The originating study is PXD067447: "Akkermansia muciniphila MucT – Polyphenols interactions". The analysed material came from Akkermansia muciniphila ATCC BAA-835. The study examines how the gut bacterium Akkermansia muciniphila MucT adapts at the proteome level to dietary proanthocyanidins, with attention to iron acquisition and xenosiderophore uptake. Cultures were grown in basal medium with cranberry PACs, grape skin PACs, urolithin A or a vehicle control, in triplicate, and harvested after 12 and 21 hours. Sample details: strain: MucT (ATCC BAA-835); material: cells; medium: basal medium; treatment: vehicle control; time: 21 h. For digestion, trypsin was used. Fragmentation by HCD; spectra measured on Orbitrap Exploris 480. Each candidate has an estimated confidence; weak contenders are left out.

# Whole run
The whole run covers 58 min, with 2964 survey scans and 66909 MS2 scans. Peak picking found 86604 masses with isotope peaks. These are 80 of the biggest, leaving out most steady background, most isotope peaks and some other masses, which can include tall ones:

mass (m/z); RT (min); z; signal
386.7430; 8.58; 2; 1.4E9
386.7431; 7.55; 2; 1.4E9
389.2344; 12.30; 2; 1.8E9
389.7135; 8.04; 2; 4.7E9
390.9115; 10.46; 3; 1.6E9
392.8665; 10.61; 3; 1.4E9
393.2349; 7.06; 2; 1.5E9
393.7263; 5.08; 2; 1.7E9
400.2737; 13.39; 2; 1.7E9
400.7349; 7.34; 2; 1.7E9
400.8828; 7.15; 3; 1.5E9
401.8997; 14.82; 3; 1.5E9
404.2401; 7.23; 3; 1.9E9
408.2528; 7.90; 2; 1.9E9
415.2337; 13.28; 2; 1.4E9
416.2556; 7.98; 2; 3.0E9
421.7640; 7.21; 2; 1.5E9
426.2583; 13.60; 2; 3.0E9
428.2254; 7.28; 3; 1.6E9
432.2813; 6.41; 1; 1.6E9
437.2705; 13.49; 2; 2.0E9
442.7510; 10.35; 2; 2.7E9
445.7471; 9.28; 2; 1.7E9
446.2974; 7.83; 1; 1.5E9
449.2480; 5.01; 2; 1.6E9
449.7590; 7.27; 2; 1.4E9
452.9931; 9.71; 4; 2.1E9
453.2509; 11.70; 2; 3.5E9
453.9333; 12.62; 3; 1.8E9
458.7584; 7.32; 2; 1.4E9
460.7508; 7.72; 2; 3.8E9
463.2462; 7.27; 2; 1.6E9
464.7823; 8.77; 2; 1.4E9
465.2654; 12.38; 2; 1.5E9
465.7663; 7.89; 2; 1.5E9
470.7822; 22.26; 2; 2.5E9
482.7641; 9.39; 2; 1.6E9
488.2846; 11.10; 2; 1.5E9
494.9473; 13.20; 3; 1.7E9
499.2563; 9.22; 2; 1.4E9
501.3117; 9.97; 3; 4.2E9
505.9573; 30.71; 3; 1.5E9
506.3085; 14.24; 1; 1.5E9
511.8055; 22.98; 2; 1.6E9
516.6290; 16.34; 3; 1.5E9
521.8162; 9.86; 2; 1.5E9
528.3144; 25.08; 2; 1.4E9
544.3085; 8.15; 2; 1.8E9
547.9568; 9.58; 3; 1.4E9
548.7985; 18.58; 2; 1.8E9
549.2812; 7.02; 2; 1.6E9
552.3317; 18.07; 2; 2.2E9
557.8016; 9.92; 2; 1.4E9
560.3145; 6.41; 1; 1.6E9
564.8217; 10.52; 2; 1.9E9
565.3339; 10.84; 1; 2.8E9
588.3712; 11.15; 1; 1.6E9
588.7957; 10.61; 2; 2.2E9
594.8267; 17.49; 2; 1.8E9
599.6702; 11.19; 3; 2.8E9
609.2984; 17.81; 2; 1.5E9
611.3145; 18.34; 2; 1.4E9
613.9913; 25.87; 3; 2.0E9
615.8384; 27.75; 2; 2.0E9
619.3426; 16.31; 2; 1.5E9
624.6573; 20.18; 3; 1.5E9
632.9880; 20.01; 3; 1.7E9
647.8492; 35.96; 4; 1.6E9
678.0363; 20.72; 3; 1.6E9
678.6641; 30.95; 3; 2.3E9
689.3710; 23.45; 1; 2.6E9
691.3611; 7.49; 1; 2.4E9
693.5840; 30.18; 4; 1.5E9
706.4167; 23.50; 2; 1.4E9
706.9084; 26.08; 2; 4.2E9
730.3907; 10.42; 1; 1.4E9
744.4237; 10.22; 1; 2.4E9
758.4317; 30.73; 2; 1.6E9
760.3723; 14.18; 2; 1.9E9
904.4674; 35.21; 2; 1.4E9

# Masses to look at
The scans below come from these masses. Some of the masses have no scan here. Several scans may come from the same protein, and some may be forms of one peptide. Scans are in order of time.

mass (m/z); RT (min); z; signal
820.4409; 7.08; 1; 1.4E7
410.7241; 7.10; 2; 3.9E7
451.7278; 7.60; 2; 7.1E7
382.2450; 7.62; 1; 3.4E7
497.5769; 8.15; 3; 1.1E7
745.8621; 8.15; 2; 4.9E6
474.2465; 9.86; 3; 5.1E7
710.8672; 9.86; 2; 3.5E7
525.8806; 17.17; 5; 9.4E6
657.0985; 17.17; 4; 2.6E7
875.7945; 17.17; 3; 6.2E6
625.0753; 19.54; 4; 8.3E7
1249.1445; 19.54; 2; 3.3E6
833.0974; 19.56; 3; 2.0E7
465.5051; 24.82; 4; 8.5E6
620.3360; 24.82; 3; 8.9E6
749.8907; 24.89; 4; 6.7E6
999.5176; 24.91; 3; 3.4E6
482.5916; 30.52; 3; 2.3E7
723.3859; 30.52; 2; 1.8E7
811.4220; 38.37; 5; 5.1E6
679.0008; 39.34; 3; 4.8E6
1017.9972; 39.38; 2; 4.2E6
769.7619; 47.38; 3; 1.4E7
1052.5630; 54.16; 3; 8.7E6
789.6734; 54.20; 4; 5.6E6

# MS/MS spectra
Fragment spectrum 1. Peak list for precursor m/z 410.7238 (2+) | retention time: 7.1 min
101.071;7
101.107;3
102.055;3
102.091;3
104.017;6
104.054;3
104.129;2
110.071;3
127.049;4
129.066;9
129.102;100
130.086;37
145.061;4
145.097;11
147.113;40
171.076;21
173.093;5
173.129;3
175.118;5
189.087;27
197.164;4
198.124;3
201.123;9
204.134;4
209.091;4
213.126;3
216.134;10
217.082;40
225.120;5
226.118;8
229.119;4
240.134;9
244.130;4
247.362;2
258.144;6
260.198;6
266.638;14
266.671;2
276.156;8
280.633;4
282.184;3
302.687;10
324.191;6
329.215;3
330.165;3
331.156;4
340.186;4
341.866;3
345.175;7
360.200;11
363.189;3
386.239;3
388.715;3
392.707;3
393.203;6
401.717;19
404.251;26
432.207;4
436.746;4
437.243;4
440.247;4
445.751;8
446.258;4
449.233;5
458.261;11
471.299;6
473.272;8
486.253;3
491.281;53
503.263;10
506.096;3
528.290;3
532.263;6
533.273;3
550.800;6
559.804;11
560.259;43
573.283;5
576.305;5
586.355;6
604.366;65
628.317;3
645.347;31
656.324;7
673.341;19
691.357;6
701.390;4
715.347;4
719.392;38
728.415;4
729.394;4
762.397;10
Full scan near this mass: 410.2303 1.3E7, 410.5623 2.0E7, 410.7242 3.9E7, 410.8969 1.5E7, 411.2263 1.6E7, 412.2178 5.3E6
Top candidate: TDLSKEK, very strong, 99%
Peaks accounted for: y_1 147.113, y_2 276.156, y_3 404.251, y_4 491.281, y_5 604.366, y_5^2 302.687, y_6 719.392, y_6^2 360.200, b_2 217.082, b_3 330.165, y_1-18 129.102, y_1-17 130.086, y_2-18 258.144, y_3-18 386.239, y_4-18 473.272, y_5-18 586.355, y_6-18 701.390, b_6-18 656.324, a_2 189.087, precursor-18^2 401.717, int(LS-28) 173.129, int(SK-18) 198.124, int(LS) 201.123, int(SK) 216.134, int(DL) 229.119, int(LSK) 329.215, int(SKE) 345.175, int(LSKE) 458.261, imm. K 101.107, imm. E 102.055

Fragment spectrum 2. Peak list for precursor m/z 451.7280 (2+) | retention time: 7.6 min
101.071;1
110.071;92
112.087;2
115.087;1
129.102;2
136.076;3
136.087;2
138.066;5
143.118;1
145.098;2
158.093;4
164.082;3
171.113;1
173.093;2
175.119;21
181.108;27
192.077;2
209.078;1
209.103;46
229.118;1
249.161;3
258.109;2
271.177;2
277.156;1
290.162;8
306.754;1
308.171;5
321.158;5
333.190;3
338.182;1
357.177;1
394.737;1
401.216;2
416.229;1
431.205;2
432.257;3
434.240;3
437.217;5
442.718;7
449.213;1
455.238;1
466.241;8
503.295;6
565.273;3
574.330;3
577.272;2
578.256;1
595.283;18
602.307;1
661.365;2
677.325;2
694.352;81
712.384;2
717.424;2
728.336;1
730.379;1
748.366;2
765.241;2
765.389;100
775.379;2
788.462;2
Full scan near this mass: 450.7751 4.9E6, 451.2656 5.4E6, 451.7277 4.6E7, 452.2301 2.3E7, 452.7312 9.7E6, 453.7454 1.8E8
Top candidate: HAVEQYR, very strong, 99%
Peaks accounted for: y_1 175.119, y_2 338.182, y_3 466.241, y_4 595.283, y_5 694.352, y_6 765.389, b_2 209.103, b_3 308.171, b_4 437.217, b_5 565.273, b_6 728.336, y_1-17 158.093, y_2-17 321.158, y_3-17 449.213, y_4-18 577.272, y_4-17 578.256, y_5-17 677.325, y_6-17 748.366, b_3-18 290.162, a_2 181.108, precursor-18^2 442.718, int(AV-28) 143.118, int(AV) 171.113, int(VE) 229.118, int(EQ) 258.109, int(VEQ) 357.177, imm. Q 101.071, imm. H 110.071, imm. R-17 112.087, imm. Y 136.076

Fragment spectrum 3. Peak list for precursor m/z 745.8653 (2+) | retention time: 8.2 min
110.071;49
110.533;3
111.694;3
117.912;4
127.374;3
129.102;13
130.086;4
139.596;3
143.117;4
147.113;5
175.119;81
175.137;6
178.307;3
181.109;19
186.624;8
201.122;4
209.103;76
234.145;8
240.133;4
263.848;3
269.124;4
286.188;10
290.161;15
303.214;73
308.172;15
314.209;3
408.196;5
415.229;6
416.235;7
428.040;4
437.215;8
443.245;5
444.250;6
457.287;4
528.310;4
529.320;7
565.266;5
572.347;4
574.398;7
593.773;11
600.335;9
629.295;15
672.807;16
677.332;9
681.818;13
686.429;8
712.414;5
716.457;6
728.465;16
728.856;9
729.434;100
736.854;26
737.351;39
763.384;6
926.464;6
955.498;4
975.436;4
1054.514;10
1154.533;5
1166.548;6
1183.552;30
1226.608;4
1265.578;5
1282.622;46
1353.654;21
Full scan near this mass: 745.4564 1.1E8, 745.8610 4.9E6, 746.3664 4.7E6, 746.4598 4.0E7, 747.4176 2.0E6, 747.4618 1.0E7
Relative to scan 2, the neutral mass is about 588.27 Da heavier. Shared peaks include that scan's b_2, b_3, b_4 and b_5. Shifted by that mass: that scan's y_1 to 763.384 (y_7 here), y_2 to 926.464 (y_8 here), y_3 to 1054.514 (y_9 here), y_4 to 1183.552 (y_10 here), y_5 to 1282.622 (y_11 here).
Top candidate: HAVEQYRAQCASK, very strong, 99%
Peaks accounted for: y_1 147.113, y_2 234.145, y_4 408.196, y_7 763.384, y_8 926.464, y_9 1054.514, y_10 1183.552, y_11 1282.622, y_12 1353.654, y_12^2 677.332, b_2 209.103, b_3 308.172, b_4 437.215, b_5 565.266, b_10^2 593.773, b_11^2 629.295, b_12^2 672.807, y_1-18 129.102, y_1-17 130.086, y_11-17 1265.578, b_3-18 290.161, a_2 181.109, precursor-18^2 736.854, precursor-17^2 737.351, imm. H 110.071

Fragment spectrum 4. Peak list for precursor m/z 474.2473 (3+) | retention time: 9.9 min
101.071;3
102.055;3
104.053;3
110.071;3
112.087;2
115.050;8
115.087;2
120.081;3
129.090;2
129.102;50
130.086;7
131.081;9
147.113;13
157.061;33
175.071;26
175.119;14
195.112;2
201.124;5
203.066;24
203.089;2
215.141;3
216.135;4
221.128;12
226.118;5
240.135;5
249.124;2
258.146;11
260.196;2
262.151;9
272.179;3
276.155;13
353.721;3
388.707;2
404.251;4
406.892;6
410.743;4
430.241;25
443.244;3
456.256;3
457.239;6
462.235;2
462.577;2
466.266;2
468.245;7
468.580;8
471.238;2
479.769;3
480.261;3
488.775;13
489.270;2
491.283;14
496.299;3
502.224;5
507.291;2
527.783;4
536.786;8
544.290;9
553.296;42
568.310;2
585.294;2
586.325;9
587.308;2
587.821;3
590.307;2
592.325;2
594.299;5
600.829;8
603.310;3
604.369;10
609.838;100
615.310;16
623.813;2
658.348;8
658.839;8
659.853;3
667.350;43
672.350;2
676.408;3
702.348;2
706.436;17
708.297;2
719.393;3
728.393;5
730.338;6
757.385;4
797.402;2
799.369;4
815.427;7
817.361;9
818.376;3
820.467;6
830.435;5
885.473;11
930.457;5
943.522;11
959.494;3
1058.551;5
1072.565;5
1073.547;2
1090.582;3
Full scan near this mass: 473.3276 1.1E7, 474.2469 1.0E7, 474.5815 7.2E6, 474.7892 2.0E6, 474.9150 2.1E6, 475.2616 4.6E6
Against scan 1, the neutral mass is about 600.29 Da heavier. The peaks in common include scan 1's y_1, y_2, y_3, y_4, y_5 and y_6. Shifted by that mass: scan 1's b_2 to 817.361 (b_7 here), b_3 to 930.457 (b_8 here).
Top candidate: SDLERTDLSKEK, very strong, 99%
Peaks accounted for: y_1 147.113, y_2 276.155, y_3 404.251, y_4 491.283, y_5 604.369, y_6 719.393, y_8^2 488.775, y_9^2 553.296, y_10^2 609.838, y_10^3 406.892, y_11^2 667.350, b_2 203.066, b_6 702.348, b_7 817.361, b_8 930.457, y_1-18 129.102, y_1-17 130.086, y_2-18 258.146, y_8-18^2 479.769, y_8-17^2 480.261, y_9-18^2 544.290, y_10-18^2 600.829, y_11-18^2 658.348, y_11-17^2 658.839, a_2 175.071, precursor-18^3 468.245, int(LS) 201.124, int(SK) 216.135, int(ERTD) 502.224, imm. E 102.055, imm. R-17 112.087, precursor-18^3 13C 468.580

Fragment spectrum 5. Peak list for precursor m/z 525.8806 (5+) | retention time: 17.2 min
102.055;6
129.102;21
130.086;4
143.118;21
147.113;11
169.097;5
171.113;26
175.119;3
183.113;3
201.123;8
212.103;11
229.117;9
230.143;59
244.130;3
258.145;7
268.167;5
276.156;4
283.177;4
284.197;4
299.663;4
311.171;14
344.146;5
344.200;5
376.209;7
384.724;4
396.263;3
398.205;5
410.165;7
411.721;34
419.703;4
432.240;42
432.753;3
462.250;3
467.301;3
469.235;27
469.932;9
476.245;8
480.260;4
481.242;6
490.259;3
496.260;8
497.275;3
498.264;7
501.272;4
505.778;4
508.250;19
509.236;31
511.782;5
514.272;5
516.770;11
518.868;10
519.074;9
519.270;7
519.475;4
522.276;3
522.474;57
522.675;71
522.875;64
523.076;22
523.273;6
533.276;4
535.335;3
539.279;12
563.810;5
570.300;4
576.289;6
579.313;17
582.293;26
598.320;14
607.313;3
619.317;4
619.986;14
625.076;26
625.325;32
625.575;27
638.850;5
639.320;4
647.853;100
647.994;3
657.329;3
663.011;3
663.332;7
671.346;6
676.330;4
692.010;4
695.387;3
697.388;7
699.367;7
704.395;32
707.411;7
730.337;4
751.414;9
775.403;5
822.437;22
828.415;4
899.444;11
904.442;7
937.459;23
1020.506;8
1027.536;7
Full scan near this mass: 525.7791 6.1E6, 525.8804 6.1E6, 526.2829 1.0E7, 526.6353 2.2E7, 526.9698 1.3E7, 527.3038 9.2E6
Top candidate: KARPVSELEEQGLSREEIDQRR, strong, 90%
Peaks accounted for: y_1 175.119, y_3^2 230.143, y_5^2 344.200, y_12^3 496.260, y_13^3 539.279, y_14^3 582.293, y_15^3 619.986, y_16^3 663.011, y_17^3 692.010, b_7^2 384.724, b_9^2 505.778, b_10^2 570.300, y_11-17^2 671.346, b_2-17 183.113, b_5-17 535.335, b_5-17^2 268.167, b_7-17 751.414, b_7-17^2 376.209, b_8-17^2 432.753, b_9-17^2 497.275, b_11-18^2 625.325, precursor-18^5 522.276, precursor-17^5 522.474, int(GLS) 258.145, imm. E 102.055, precursor-17^5 13C 522.675, precursor-17^5 13C2 522.875, precursor-17^5 13C3 523.076
Likely co-fragmented peptide: AVLPAVKAETPPEQK, 3+, precursor 526.64. Ions: y_1 147.113, b_2 171.113, b_3 284.197, y_5 598.320, y_6 699.367, y_7 828.415, y_8 899.444

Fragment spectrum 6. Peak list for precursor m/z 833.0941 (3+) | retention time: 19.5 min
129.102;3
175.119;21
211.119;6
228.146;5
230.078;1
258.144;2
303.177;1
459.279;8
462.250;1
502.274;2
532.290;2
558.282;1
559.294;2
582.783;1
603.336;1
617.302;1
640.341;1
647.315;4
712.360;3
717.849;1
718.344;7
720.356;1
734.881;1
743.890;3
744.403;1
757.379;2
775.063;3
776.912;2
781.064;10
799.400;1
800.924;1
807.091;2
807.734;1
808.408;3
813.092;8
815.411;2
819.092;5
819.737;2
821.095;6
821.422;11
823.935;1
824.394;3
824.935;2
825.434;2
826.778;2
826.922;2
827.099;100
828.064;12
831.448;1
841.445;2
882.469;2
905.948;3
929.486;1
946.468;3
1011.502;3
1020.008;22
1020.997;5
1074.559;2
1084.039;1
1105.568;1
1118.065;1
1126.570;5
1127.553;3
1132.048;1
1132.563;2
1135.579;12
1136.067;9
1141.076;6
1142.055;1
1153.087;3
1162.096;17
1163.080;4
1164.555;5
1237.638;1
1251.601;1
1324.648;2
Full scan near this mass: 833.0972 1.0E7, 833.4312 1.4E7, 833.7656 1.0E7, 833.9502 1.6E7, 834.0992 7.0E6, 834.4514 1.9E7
Top candidate: ARPVSELEEQGLSREEIDQRR, very strong, 99%
Peaks accounted for: y_1 175.119, y_3 459.279, y_12^2 743.890, y_13^2 808.408, y_15^2 929.486, y_19^2 1135.579, b_2 228.146, b_6 640.341, b_8 882.469, b_9 1011.502, b_14^2 776.912, b_15^2 841.445, b_16^2 905.948, b_18^2 1020.008, b_19^2 1084.039, b_20^2 1162.096, y_6-17 799.400, y_12-18^2 734.881, y_19-18^2 1126.570, b_2-17 211.119, b_20-18^2 1153.087, precursor-18^3 827.099, int(GLS) 258.144

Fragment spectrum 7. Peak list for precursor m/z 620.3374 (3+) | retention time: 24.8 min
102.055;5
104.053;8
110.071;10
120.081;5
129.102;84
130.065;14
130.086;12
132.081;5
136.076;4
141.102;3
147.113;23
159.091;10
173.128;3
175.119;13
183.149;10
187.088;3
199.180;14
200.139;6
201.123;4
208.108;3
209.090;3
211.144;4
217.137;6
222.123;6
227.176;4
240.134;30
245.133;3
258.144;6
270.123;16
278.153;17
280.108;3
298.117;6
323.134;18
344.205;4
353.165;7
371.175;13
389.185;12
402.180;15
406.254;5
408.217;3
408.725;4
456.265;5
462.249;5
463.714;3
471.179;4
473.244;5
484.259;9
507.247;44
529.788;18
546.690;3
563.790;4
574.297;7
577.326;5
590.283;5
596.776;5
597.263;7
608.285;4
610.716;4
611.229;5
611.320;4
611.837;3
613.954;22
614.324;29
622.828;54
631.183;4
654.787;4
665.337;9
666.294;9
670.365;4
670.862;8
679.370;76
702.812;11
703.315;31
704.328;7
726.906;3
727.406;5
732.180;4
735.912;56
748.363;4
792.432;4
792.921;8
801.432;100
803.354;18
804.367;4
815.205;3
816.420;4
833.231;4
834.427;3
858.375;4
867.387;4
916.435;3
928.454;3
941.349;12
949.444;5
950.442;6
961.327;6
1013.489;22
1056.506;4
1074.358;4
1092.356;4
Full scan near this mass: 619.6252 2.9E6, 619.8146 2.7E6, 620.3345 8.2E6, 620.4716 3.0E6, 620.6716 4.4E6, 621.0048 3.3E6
Top candidate: EKMILWLEENGKGRR, very strong, 99%
Peaks accounted for: y_1 175.119, y_6^2 344.205, y_7^2 408.725, y_8^2 473.244, y_9^2 529.788, y_10^2 622.828, y_11^2 679.370, y_12^2 735.912, y_14^3 577.326, b_2 258.144, b_3 389.185, b_6 801.432, y_8-17 928.454, y_11-17^2 670.862, y_12-18^2 726.906, y_13-18^2 792.432, y_13-17^2 792.921, b_2-18 240.134, b_3-18 371.175, b_4-18 484.259, b_14-17^2 834.427, a_1 102.055, int(IL-28) 199.180, int(MI-28) 217.137, int(IL) 227.176, int(MI) 245.133, imm. M 104.053, imm. W 159.091, y_12-18^2 13C 727.406

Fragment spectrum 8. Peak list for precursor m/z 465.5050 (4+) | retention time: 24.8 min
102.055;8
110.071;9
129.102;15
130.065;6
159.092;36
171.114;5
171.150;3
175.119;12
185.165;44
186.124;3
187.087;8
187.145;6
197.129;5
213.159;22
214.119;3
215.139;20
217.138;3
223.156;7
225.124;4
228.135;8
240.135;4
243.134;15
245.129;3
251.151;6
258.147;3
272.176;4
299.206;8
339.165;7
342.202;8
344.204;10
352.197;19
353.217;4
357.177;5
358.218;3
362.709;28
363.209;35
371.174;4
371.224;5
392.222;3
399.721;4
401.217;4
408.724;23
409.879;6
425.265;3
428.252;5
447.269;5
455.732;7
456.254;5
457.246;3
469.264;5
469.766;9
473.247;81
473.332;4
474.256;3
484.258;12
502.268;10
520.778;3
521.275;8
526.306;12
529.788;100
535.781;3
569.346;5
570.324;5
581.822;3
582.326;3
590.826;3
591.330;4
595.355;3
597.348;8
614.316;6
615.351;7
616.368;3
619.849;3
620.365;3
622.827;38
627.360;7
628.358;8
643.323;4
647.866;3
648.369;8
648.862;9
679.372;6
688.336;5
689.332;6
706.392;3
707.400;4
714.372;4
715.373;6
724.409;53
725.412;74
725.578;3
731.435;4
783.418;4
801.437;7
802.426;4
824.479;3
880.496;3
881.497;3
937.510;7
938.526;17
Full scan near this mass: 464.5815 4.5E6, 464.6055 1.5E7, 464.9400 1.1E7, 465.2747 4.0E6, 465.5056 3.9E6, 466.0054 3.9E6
The same neutral mass as scan 7, in a different charge state and at about the same time. The peaks in common include that scan's b_6, y_1, y_6^2, y_7^2, y_8^2, y_9^2, y_10^2 and y_11^2.
Top candidate: EKMILWLEENGKGRR, very strong, 99%
Peaks accounted for: y_1 175.119, y_6^2 344.204, y_7^2 408.724, y_8^2 473.247, y_9^2 529.788, y_10^2 622.827, y_11^2 679.372, b_2 258.147, b_4 502.268, b_5 615.351, b_6 801.437, b_6^2 401.217, y_7-18^2 399.721, y_9-18^2 520.778, y_9-17^2 521.275, y_10-17^2 614.316, b_2-18 240.135, b_3-18 371.174, b_4-18 484.258, b_5-18 597.348, b_6-18 783.418, a_1 102.055, int(MIL) 358.218, imm. W 159.092
Likely co-fragmented peptide: VLELGGVPTTHIR, 3+, precursor 464.61. Ions: b_2 213.159, b_3 342.202, y_4 526.306, y_5 627.360, y_6 724.409, y_8 880.496

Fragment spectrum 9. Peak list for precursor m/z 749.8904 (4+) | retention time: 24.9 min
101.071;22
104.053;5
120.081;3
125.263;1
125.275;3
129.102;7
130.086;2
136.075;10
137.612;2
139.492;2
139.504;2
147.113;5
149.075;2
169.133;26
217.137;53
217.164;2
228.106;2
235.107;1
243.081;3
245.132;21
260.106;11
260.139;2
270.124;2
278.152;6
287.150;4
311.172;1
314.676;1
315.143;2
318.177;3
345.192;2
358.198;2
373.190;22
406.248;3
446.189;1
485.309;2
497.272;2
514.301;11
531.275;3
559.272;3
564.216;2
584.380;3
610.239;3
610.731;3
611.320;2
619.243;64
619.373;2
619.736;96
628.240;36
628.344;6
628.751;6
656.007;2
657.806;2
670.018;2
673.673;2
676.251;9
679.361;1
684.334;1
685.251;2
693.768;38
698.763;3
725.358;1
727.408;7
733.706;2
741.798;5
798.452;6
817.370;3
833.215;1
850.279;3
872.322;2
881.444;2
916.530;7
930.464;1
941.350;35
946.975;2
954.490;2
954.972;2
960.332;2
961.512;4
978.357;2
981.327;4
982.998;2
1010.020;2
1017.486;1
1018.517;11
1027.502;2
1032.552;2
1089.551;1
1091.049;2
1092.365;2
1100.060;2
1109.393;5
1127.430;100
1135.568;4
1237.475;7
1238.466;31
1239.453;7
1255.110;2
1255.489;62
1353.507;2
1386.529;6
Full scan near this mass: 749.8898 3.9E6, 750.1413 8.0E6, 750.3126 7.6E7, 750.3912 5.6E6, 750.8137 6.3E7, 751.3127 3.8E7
Relative to scan 4, this peptide measures about 1575.81 Da heavier. Shared peaks include scan 4's b_7, b_8 and y_1.
Top candidate: SDLERTDLSKEKTGVFTGAYAVNPVNGK, strong, 90%
Peaks accounted for: y_1 147.113, y_3 318.177, y_5 514.301, y_6 628.344, y_6^2 314.676, y_7 727.408, y_8 798.452, y_9 961.512, y_10 1032.552, y_11 1089.551, b_7 817.370, b_8 930.464, b_9 1017.486, b_17^2 954.490, b_18^2 982.998, b_19^2 1018.517, b_19^3 679.361, b_20^2 1100.060, b_20^3 733.706, b_21^2 1135.568, y_1-18 129.102, y_1-17 130.086, y_5-17 497.272, y_6-17 611.320, b_6-18 684.334, b_19-17^2 1010.020, b_20-18^2 1091.049, imm. F 120.081, imm. Y 136.075

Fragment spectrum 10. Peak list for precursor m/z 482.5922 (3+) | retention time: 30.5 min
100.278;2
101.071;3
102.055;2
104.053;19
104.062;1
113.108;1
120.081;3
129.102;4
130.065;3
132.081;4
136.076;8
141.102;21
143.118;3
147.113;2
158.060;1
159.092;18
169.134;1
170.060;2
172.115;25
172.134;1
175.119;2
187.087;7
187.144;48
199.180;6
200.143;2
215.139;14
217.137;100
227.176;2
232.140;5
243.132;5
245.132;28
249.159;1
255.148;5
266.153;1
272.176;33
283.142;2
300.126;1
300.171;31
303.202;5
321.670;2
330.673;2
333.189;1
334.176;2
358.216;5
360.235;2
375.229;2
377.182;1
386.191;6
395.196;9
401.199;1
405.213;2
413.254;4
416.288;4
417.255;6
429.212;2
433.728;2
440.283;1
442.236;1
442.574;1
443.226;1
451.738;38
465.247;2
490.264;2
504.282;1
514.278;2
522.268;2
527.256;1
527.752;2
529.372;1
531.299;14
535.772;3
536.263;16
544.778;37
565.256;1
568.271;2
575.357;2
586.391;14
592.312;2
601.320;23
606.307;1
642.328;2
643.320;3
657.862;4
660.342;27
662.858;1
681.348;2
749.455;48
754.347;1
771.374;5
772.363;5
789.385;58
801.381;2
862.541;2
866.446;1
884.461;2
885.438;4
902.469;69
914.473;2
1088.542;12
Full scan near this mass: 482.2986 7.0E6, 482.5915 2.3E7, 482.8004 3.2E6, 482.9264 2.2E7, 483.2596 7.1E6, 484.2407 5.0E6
Top candidate: MILWLEENGKGR, very strong, 99%
Peaks accounted for: y_1 175.119, y_2 232.140, y_3 360.235, y_4 417.255, y_5 531.299, y_5^2 266.153, y_6 660.342, y_6^2 330.673, y_7 789.385, y_7^2 395.196, y_8 902.469, y_8^2 451.738, y_9 1088.542, y_9^2 544.778, y_10^2 601.320, y_11^2 657.862, b_2 245.132, b_3 358.216, y_5-17 514.278, y_6-18 642.328, y_6-17 643.320, y_6-18^2 321.670, y_7-18 771.374, y_7-17 772.363, y_7-18^2 386.191, y_8-18 884.461, y_8-17 885.438, y_8-17^2 443.226, y_9-18^2 535.772, y_9-17^2 536.263, y_10-18^2 592.312, a_2 217.137, int(IL-28) 199.180, int(IL) 227.176, int(LE) 243.132, int(LW-28) 272.176, int(LW) 300.171, int(ILW) 413.254, int(WLE) 429.212, imm. E 102.055, imm. M 104.053, imm. W 159.092
Likely co-fragmented peptide: TLYGIIGVK, 2+, precursor 482.30. Ions: y_1 147.113, b_2 215.139, y_3 303.202, y_4 416.288, y_5 529.372, y_6 586.391, y_7 749.455, y_8 862.541

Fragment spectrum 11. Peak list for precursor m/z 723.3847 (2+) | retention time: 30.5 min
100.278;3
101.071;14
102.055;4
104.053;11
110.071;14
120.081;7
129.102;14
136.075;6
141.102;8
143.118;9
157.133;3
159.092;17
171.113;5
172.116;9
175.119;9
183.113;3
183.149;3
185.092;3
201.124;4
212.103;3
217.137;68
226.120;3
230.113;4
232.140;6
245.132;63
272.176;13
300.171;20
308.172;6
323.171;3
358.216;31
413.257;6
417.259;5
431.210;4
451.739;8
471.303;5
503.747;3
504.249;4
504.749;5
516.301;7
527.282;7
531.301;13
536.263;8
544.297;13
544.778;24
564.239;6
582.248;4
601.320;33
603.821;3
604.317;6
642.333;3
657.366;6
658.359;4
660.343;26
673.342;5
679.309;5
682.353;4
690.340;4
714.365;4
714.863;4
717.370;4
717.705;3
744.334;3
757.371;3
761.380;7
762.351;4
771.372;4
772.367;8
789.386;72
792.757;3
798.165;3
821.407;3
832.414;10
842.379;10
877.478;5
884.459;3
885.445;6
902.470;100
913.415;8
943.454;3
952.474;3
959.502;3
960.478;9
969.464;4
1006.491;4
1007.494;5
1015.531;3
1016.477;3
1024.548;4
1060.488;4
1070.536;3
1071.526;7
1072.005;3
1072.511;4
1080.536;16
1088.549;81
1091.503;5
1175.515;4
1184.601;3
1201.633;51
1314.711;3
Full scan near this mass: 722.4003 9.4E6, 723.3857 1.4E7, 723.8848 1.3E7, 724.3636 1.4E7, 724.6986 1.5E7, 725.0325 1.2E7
Same neutral mass as scan 10, in a different charge state and at about the same time. The peaks in common include scan 10's y_5, y_6, y_7, y_8, y_8^2, y_9, y_9^2 and y_10^2.
Top candidate: MILWLEENGKGR, very strong, 99%
Peaks accounted for: y_1 175.119, y_2 232.140, y_4 417.259, y_5 531.301, y_6 660.343, y_7 789.386, y_8 902.470, y_8^2 451.739, y_9 1088.549, y_9^2 544.778, y_10 1201.633, y_10^2 601.320, y_11 1314.711, b_2 245.132, b_3 358.216, b_4 544.297, y_6-18 642.333, y_7-18 771.372, y_8-18 884.459, y_8-17 885.445, y_9-18 1070.536, y_9-17 1071.526, y_9-17^2 536.263, y_10-17 1184.601, a_2 217.137, a_4 516.301, precursor-17^2 714.863, int(LW-28) 272.176, int(LW) 300.171, int(ILW) 413.257, imm. E 102.055, imm. M 104.053, imm. W 159.092
Likely co-fragmented peptide: GDVDFAYANDFGR, 2+, precursor 723.82. Ions: y_7 842.379, y_8 913.415, y_9 1060.488, y_10 1175.515

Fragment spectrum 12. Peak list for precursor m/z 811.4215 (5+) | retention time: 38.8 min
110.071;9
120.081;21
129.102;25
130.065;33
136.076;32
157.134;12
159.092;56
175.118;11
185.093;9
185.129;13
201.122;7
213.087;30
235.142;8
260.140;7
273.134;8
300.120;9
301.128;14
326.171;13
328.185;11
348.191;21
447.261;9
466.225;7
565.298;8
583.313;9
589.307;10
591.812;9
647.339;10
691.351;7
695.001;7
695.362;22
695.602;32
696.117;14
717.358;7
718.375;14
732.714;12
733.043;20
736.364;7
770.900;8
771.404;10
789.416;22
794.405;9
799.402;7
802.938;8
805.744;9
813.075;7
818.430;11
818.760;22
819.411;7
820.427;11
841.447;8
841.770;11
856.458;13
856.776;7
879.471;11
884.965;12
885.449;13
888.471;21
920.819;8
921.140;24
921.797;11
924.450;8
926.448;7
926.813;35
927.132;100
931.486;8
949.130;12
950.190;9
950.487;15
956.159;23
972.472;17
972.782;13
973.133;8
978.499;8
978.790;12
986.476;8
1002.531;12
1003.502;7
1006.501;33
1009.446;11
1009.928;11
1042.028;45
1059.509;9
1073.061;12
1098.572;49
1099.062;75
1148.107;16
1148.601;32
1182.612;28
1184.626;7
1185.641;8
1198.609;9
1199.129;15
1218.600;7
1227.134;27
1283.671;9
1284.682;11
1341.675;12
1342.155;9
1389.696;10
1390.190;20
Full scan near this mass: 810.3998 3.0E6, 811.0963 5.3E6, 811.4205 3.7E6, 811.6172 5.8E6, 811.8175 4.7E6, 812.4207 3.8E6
Top candidate: LAYVAEAAVNWSPDLGTVLANEEVEEWKSKGHRVER, strong, 90%
Peaks accounted for: y_1 175.118, y_12^2 770.900, y_13^2 820.427, y_14^2 884.965, y_16^2 1006.501, y_17^2 1042.028, y_18^2 1098.572, y_18^3 732.714, y_19^2 1148.107, y_20^2 1198.609, y_20^3 799.402, y_21^2 1227.134, y_21^3 818.430, y_22^2 1283.671, y_24^2 1389.696, y_24^3 926.813, b_2 185.129, b_3 348.191, b_4 447.261, b_6 647.339, b_7 718.375, b_8 789.416, b_9 888.471, b_10 1002.531, y_21-17^2 1218.600, b_8-18 771.404, a_2 157.134, int(SPD) 300.120, int(PDL) 326.171, int(PDLGTV) 583.313, imm. H 110.071, imm. Y 136.076, imm. W 159.092, y_18^3 13C 733.043, y_21^3 13C 818.760, y_19^2 13C 1148.601, y_24^2 13C 1390.190

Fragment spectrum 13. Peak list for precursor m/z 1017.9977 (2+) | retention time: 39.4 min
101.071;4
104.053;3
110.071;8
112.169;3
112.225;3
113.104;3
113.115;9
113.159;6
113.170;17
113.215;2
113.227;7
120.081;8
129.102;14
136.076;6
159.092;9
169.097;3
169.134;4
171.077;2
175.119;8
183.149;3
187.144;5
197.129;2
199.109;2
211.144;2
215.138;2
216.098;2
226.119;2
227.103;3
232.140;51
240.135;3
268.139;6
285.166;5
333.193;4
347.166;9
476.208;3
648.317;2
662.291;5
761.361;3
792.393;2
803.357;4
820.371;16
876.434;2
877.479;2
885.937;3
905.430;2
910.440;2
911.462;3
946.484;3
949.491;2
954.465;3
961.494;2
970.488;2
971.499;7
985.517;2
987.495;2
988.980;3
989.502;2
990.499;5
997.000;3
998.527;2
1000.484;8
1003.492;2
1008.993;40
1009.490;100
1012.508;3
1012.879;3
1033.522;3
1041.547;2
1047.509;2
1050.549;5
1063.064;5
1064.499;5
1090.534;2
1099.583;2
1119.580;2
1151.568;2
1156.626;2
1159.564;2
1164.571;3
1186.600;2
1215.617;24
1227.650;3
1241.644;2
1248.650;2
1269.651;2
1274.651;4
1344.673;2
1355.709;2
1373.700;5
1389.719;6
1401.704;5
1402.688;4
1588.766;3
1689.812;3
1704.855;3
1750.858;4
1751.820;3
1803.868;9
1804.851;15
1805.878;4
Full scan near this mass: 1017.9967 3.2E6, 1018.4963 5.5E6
Top candidate: QRYWGEPFPIVWEDGR, very strong, 99%
Peaks accounted for: y_1 175.119, y_2 232.140, y_3 347.166, y_4 476.208, y_5 662.291, y_6 761.361, y_8 971.499, y_10 1215.617, y_11 1344.673, y_12 1401.704, b_2 285.166, b_6 820.371, b_8 1064.499, b_10 1274.651, b_11 1373.700, b_14 1803.868, y_8-17 954.465, b_2-17 268.139, b_6-17 803.357, b_11-18 1355.709, a_1 101.071, precursor-18^2 1008.993, precursor-17^2 1009.490, int(PI-28) 183.149, int(EP-28) 199.109, int(PI) 211.144, int(EP) 227.103, imm. F 120.081, imm. Y 136.076, imm. W 159.092

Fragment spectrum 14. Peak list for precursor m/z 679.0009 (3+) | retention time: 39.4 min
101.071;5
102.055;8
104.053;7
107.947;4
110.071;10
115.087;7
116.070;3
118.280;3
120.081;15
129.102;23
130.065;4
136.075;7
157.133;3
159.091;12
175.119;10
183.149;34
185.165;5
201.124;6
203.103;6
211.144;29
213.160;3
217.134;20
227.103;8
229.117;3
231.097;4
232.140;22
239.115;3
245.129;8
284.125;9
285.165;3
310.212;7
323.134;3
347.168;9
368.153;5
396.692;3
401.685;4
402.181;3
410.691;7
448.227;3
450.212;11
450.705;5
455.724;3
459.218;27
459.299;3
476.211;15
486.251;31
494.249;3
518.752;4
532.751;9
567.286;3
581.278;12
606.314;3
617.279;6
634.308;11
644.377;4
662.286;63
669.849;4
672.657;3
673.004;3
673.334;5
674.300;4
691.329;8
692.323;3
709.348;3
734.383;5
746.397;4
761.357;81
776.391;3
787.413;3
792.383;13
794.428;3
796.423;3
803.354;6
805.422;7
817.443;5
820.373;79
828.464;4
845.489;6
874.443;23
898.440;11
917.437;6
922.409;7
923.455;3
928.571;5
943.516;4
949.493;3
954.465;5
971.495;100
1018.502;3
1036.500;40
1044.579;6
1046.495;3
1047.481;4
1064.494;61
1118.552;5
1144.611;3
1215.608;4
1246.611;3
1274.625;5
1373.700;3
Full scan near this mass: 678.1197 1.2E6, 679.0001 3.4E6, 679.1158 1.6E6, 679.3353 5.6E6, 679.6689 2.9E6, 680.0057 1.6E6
The same neutral mass as scan 13, in a different charge state and at about the same time. Recurring here: that scan's y_1, y_2, y_3, y_4, y_5, y_6, y_8 and y_10.
Top candidate: QRYWGEPFPIVWEDGR, very strong, 99%
Peaks accounted for: y_1 175.119, y_2 232.140, y_3 347.168, y_4 476.211, y_5 662.286, y_6 761.357, y_7 874.443, y_8 971.495, y_8^2 486.251, y_9 1118.552, y_10 1215.608, b_2 285.165, b_3 448.227, b_4 634.308, b_5 691.329, b_6 820.373, b_6^2 410.691, b_7 917.437, b_7^2 459.218, b_8 1064.494, b_8^2 532.751, b_9^2 581.278, b_10 1274.625, b_11 1373.700, y_5-17^2 323.134, y_8-17 954.465, b_4-17 617.279, b_5-17 674.300, b_6-17 803.354, b_6-18^2 401.685, b_6-17^2 402.181, b_7-18^2 450.212, b_7-17^2 450.705, b_8-18 1046.495, b_8-17 1047.481, a_1 101.071, a_4 606.314, a_6 792.383, a_8 1036.500, precursor-18^3 673.004, precursor-17^3 673.334, int(PI-28) 183.149, int(IV-28) 185.165, int(PI) 211.144, int(IV) 213.160, int(PF-28) 217.134, int(EP) 227.103, int(PF) 245.129, int(GEP) 284.125, int(PIV) 310.212, imm. E 102.055, imm. F 120.081, imm. Y 136.075, imm. W 159.091

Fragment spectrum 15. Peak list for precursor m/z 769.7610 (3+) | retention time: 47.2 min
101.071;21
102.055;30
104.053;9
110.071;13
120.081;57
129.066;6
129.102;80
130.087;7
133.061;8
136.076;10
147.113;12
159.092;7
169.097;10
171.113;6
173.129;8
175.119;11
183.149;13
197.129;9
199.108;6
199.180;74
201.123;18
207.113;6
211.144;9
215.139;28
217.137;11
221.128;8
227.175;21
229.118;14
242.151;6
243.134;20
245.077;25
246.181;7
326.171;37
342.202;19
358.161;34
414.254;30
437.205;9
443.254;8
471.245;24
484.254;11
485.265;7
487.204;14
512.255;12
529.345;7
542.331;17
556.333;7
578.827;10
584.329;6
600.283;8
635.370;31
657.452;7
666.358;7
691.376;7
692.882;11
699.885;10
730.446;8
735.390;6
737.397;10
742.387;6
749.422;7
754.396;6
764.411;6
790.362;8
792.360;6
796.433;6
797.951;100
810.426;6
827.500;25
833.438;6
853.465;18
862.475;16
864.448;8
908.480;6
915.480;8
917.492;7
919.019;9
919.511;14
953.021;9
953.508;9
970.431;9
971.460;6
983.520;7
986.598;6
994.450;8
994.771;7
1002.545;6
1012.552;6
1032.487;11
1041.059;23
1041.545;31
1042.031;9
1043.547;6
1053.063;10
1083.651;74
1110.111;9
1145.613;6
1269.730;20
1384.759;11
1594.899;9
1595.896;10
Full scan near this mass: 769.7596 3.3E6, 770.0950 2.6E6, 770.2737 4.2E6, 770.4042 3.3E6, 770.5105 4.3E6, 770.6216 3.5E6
Top candidate: LIDELEPLDWPESIKLLQR, very strong, 99%
Peaks accounted for: y_1 175.119, y_4 529.345, y_8 986.598, y_9 1083.651, y_9^2 542.331, y_10 1269.730, y_10^2 635.370, y_11 1384.759, y_11^2 692.882, y_12^2 749.422, y_13 1594.899, y_13^2 797.951, y_14^2 862.475, y_15^2 919.019, y_17^2 1041.059, b_2 227.175, b_3 342.202, b_4 471.245, b_5 584.329, b_7 810.426, y_14-18^2 853.465, a_2 199.180, a_4 443.254, a_5 556.333, int(PLD) 326.171, int(IDE) 358.161, int(DELE) 487.204, imm. Q 101.071, imm. E 102.055, imm. W 159.092, y_13 13C 1595.896

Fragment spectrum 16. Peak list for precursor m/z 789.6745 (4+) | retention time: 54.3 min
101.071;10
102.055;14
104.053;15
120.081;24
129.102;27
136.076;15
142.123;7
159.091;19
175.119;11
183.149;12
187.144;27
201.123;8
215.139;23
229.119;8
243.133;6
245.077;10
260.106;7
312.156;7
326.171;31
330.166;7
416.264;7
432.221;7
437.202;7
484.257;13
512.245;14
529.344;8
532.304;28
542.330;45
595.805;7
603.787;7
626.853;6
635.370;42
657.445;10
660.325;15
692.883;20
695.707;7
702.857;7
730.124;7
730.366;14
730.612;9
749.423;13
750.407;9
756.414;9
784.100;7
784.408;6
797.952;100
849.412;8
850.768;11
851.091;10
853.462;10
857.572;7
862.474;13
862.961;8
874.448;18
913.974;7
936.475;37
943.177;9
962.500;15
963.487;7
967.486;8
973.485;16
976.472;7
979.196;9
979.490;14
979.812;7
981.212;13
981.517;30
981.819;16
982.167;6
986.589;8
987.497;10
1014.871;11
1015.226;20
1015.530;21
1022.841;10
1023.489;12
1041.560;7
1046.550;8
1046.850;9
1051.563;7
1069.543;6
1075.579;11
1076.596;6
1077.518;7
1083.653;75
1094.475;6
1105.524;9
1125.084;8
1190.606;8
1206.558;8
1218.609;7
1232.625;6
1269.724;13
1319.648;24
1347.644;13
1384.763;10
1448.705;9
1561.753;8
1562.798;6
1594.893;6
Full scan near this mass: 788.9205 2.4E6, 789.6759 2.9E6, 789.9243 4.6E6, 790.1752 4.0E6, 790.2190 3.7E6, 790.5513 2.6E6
Relative to scan 15, the neutral mass is about 848.41 Da heavier. Shared peaks include scan 15's y_10, y_10^2, y_11, y_11^2, y_12^2, y_13, y_13^2 and y_14^2. Moved by the same mass: that scan's b_2 to 1075.579 (b_9 here), b_3 to 1190.606 (b_10 here), b_4 to 1319.648 (b_11 here).
Top candidate: ITDYAERLIDELEPLDWPESIKLLQR, very strong, 99%
Peaks accounted for: y_1 175.119, y_3 416.264, y_4 529.344, y_5 657.445, y_8 986.589, y_9 1083.653, y_9^2 542.330, y_10 1269.724, y_10^2 635.370, y_11 1384.763, y_11^2 692.883, y_12^2 749.423, y_13 1594.893, y_13^2 797.952, y_13^3 532.304, y_14^2 862.474, y_25^3 1014.871, b_2 215.139, b_3 330.166, b_7 849.412, b_8 962.500, b_9 1075.579, b_10 1190.606, b_10^2 595.805, b_11 1319.648, b_11^2 660.325, y_10-17^2 626.853, y_14-18^2 853.462, b_3-18 312.156, a_2 187.144, int(SI) 201.123, int(ID) 229.119, int(EL) 243.133, int(DE) 245.077, int(PLD) 326.171, imm. Q 101.071, imm. E 102.055, imm. Y 136.076, imm. W 159.091

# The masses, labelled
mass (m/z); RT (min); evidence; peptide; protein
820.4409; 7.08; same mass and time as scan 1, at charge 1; TDLSKEK; leuS
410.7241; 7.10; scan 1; TDLSKEK; leuS
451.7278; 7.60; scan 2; HAVEQYR; leuS
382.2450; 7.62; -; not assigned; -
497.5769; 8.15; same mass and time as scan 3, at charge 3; HAVEQYRAQCASK; leuS
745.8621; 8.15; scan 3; HAVEQYRAQCASK; leuS
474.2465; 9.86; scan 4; SDLERTDLSKEK; leuS
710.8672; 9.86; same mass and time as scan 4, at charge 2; SDLERTDLSKEK; leuS
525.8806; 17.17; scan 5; KARPVSELEEQGLSREEIDQRR; leuS
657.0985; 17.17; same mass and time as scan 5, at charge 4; KARPVSELEEQGLSREEIDQRR; leuS
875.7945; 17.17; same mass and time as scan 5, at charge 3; KARPVSELEEQGLSREEIDQRR; leuS
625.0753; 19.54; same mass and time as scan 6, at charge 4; ARPVSELEEQGLSREEIDQRR; leuS
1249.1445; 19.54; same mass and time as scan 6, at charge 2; ARPVSELEEQGLSREEIDQRR; leuS
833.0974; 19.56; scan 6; ARPVSELEEQGLSREEIDQRR; leuS
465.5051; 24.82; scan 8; EKMILWLEENGKGRR; leuS
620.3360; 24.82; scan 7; EKMILWLEENGKGRR; leuS
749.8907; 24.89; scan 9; SDLERTDLSKEKTGVFTGAYAVNPVNGK; leuS
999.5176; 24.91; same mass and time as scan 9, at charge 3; SDLERTDLSKEKTGVFTGAYAVNPVNGK; leuS
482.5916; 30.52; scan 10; MILWLEENGKGR; leuS
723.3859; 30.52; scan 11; MILWLEENGKGR; leuS
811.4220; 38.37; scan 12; LAYVAEAAVNWSPDLGTVLANEEVEEWKSKGHRVER; leuS
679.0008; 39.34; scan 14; QRYWGEPFPIVWEDGR; leuS
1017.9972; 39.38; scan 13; QRYWGEPFPIVWEDGR; leuS
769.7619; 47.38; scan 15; LIDELEPLDWPESIKLLQR; leuS
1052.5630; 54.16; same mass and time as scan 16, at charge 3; ITDYAERLIDELEPLDWPESIKLLQR; leuS
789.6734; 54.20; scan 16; ITDYAERLIDELEPLDWPESIKLLQR; leuS

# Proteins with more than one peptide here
- Scans 1, 2, 3, 4, 5, 6, 7, 8, 9, 10, 11, 12, 13, 14, 15 and 16: 13 peptides of Leucine--tRNA ligase (leuS, B2UM29). These scans cover residues 164-221, 231-256, 311-351, 430-444 and 458-473 of its 857 residues.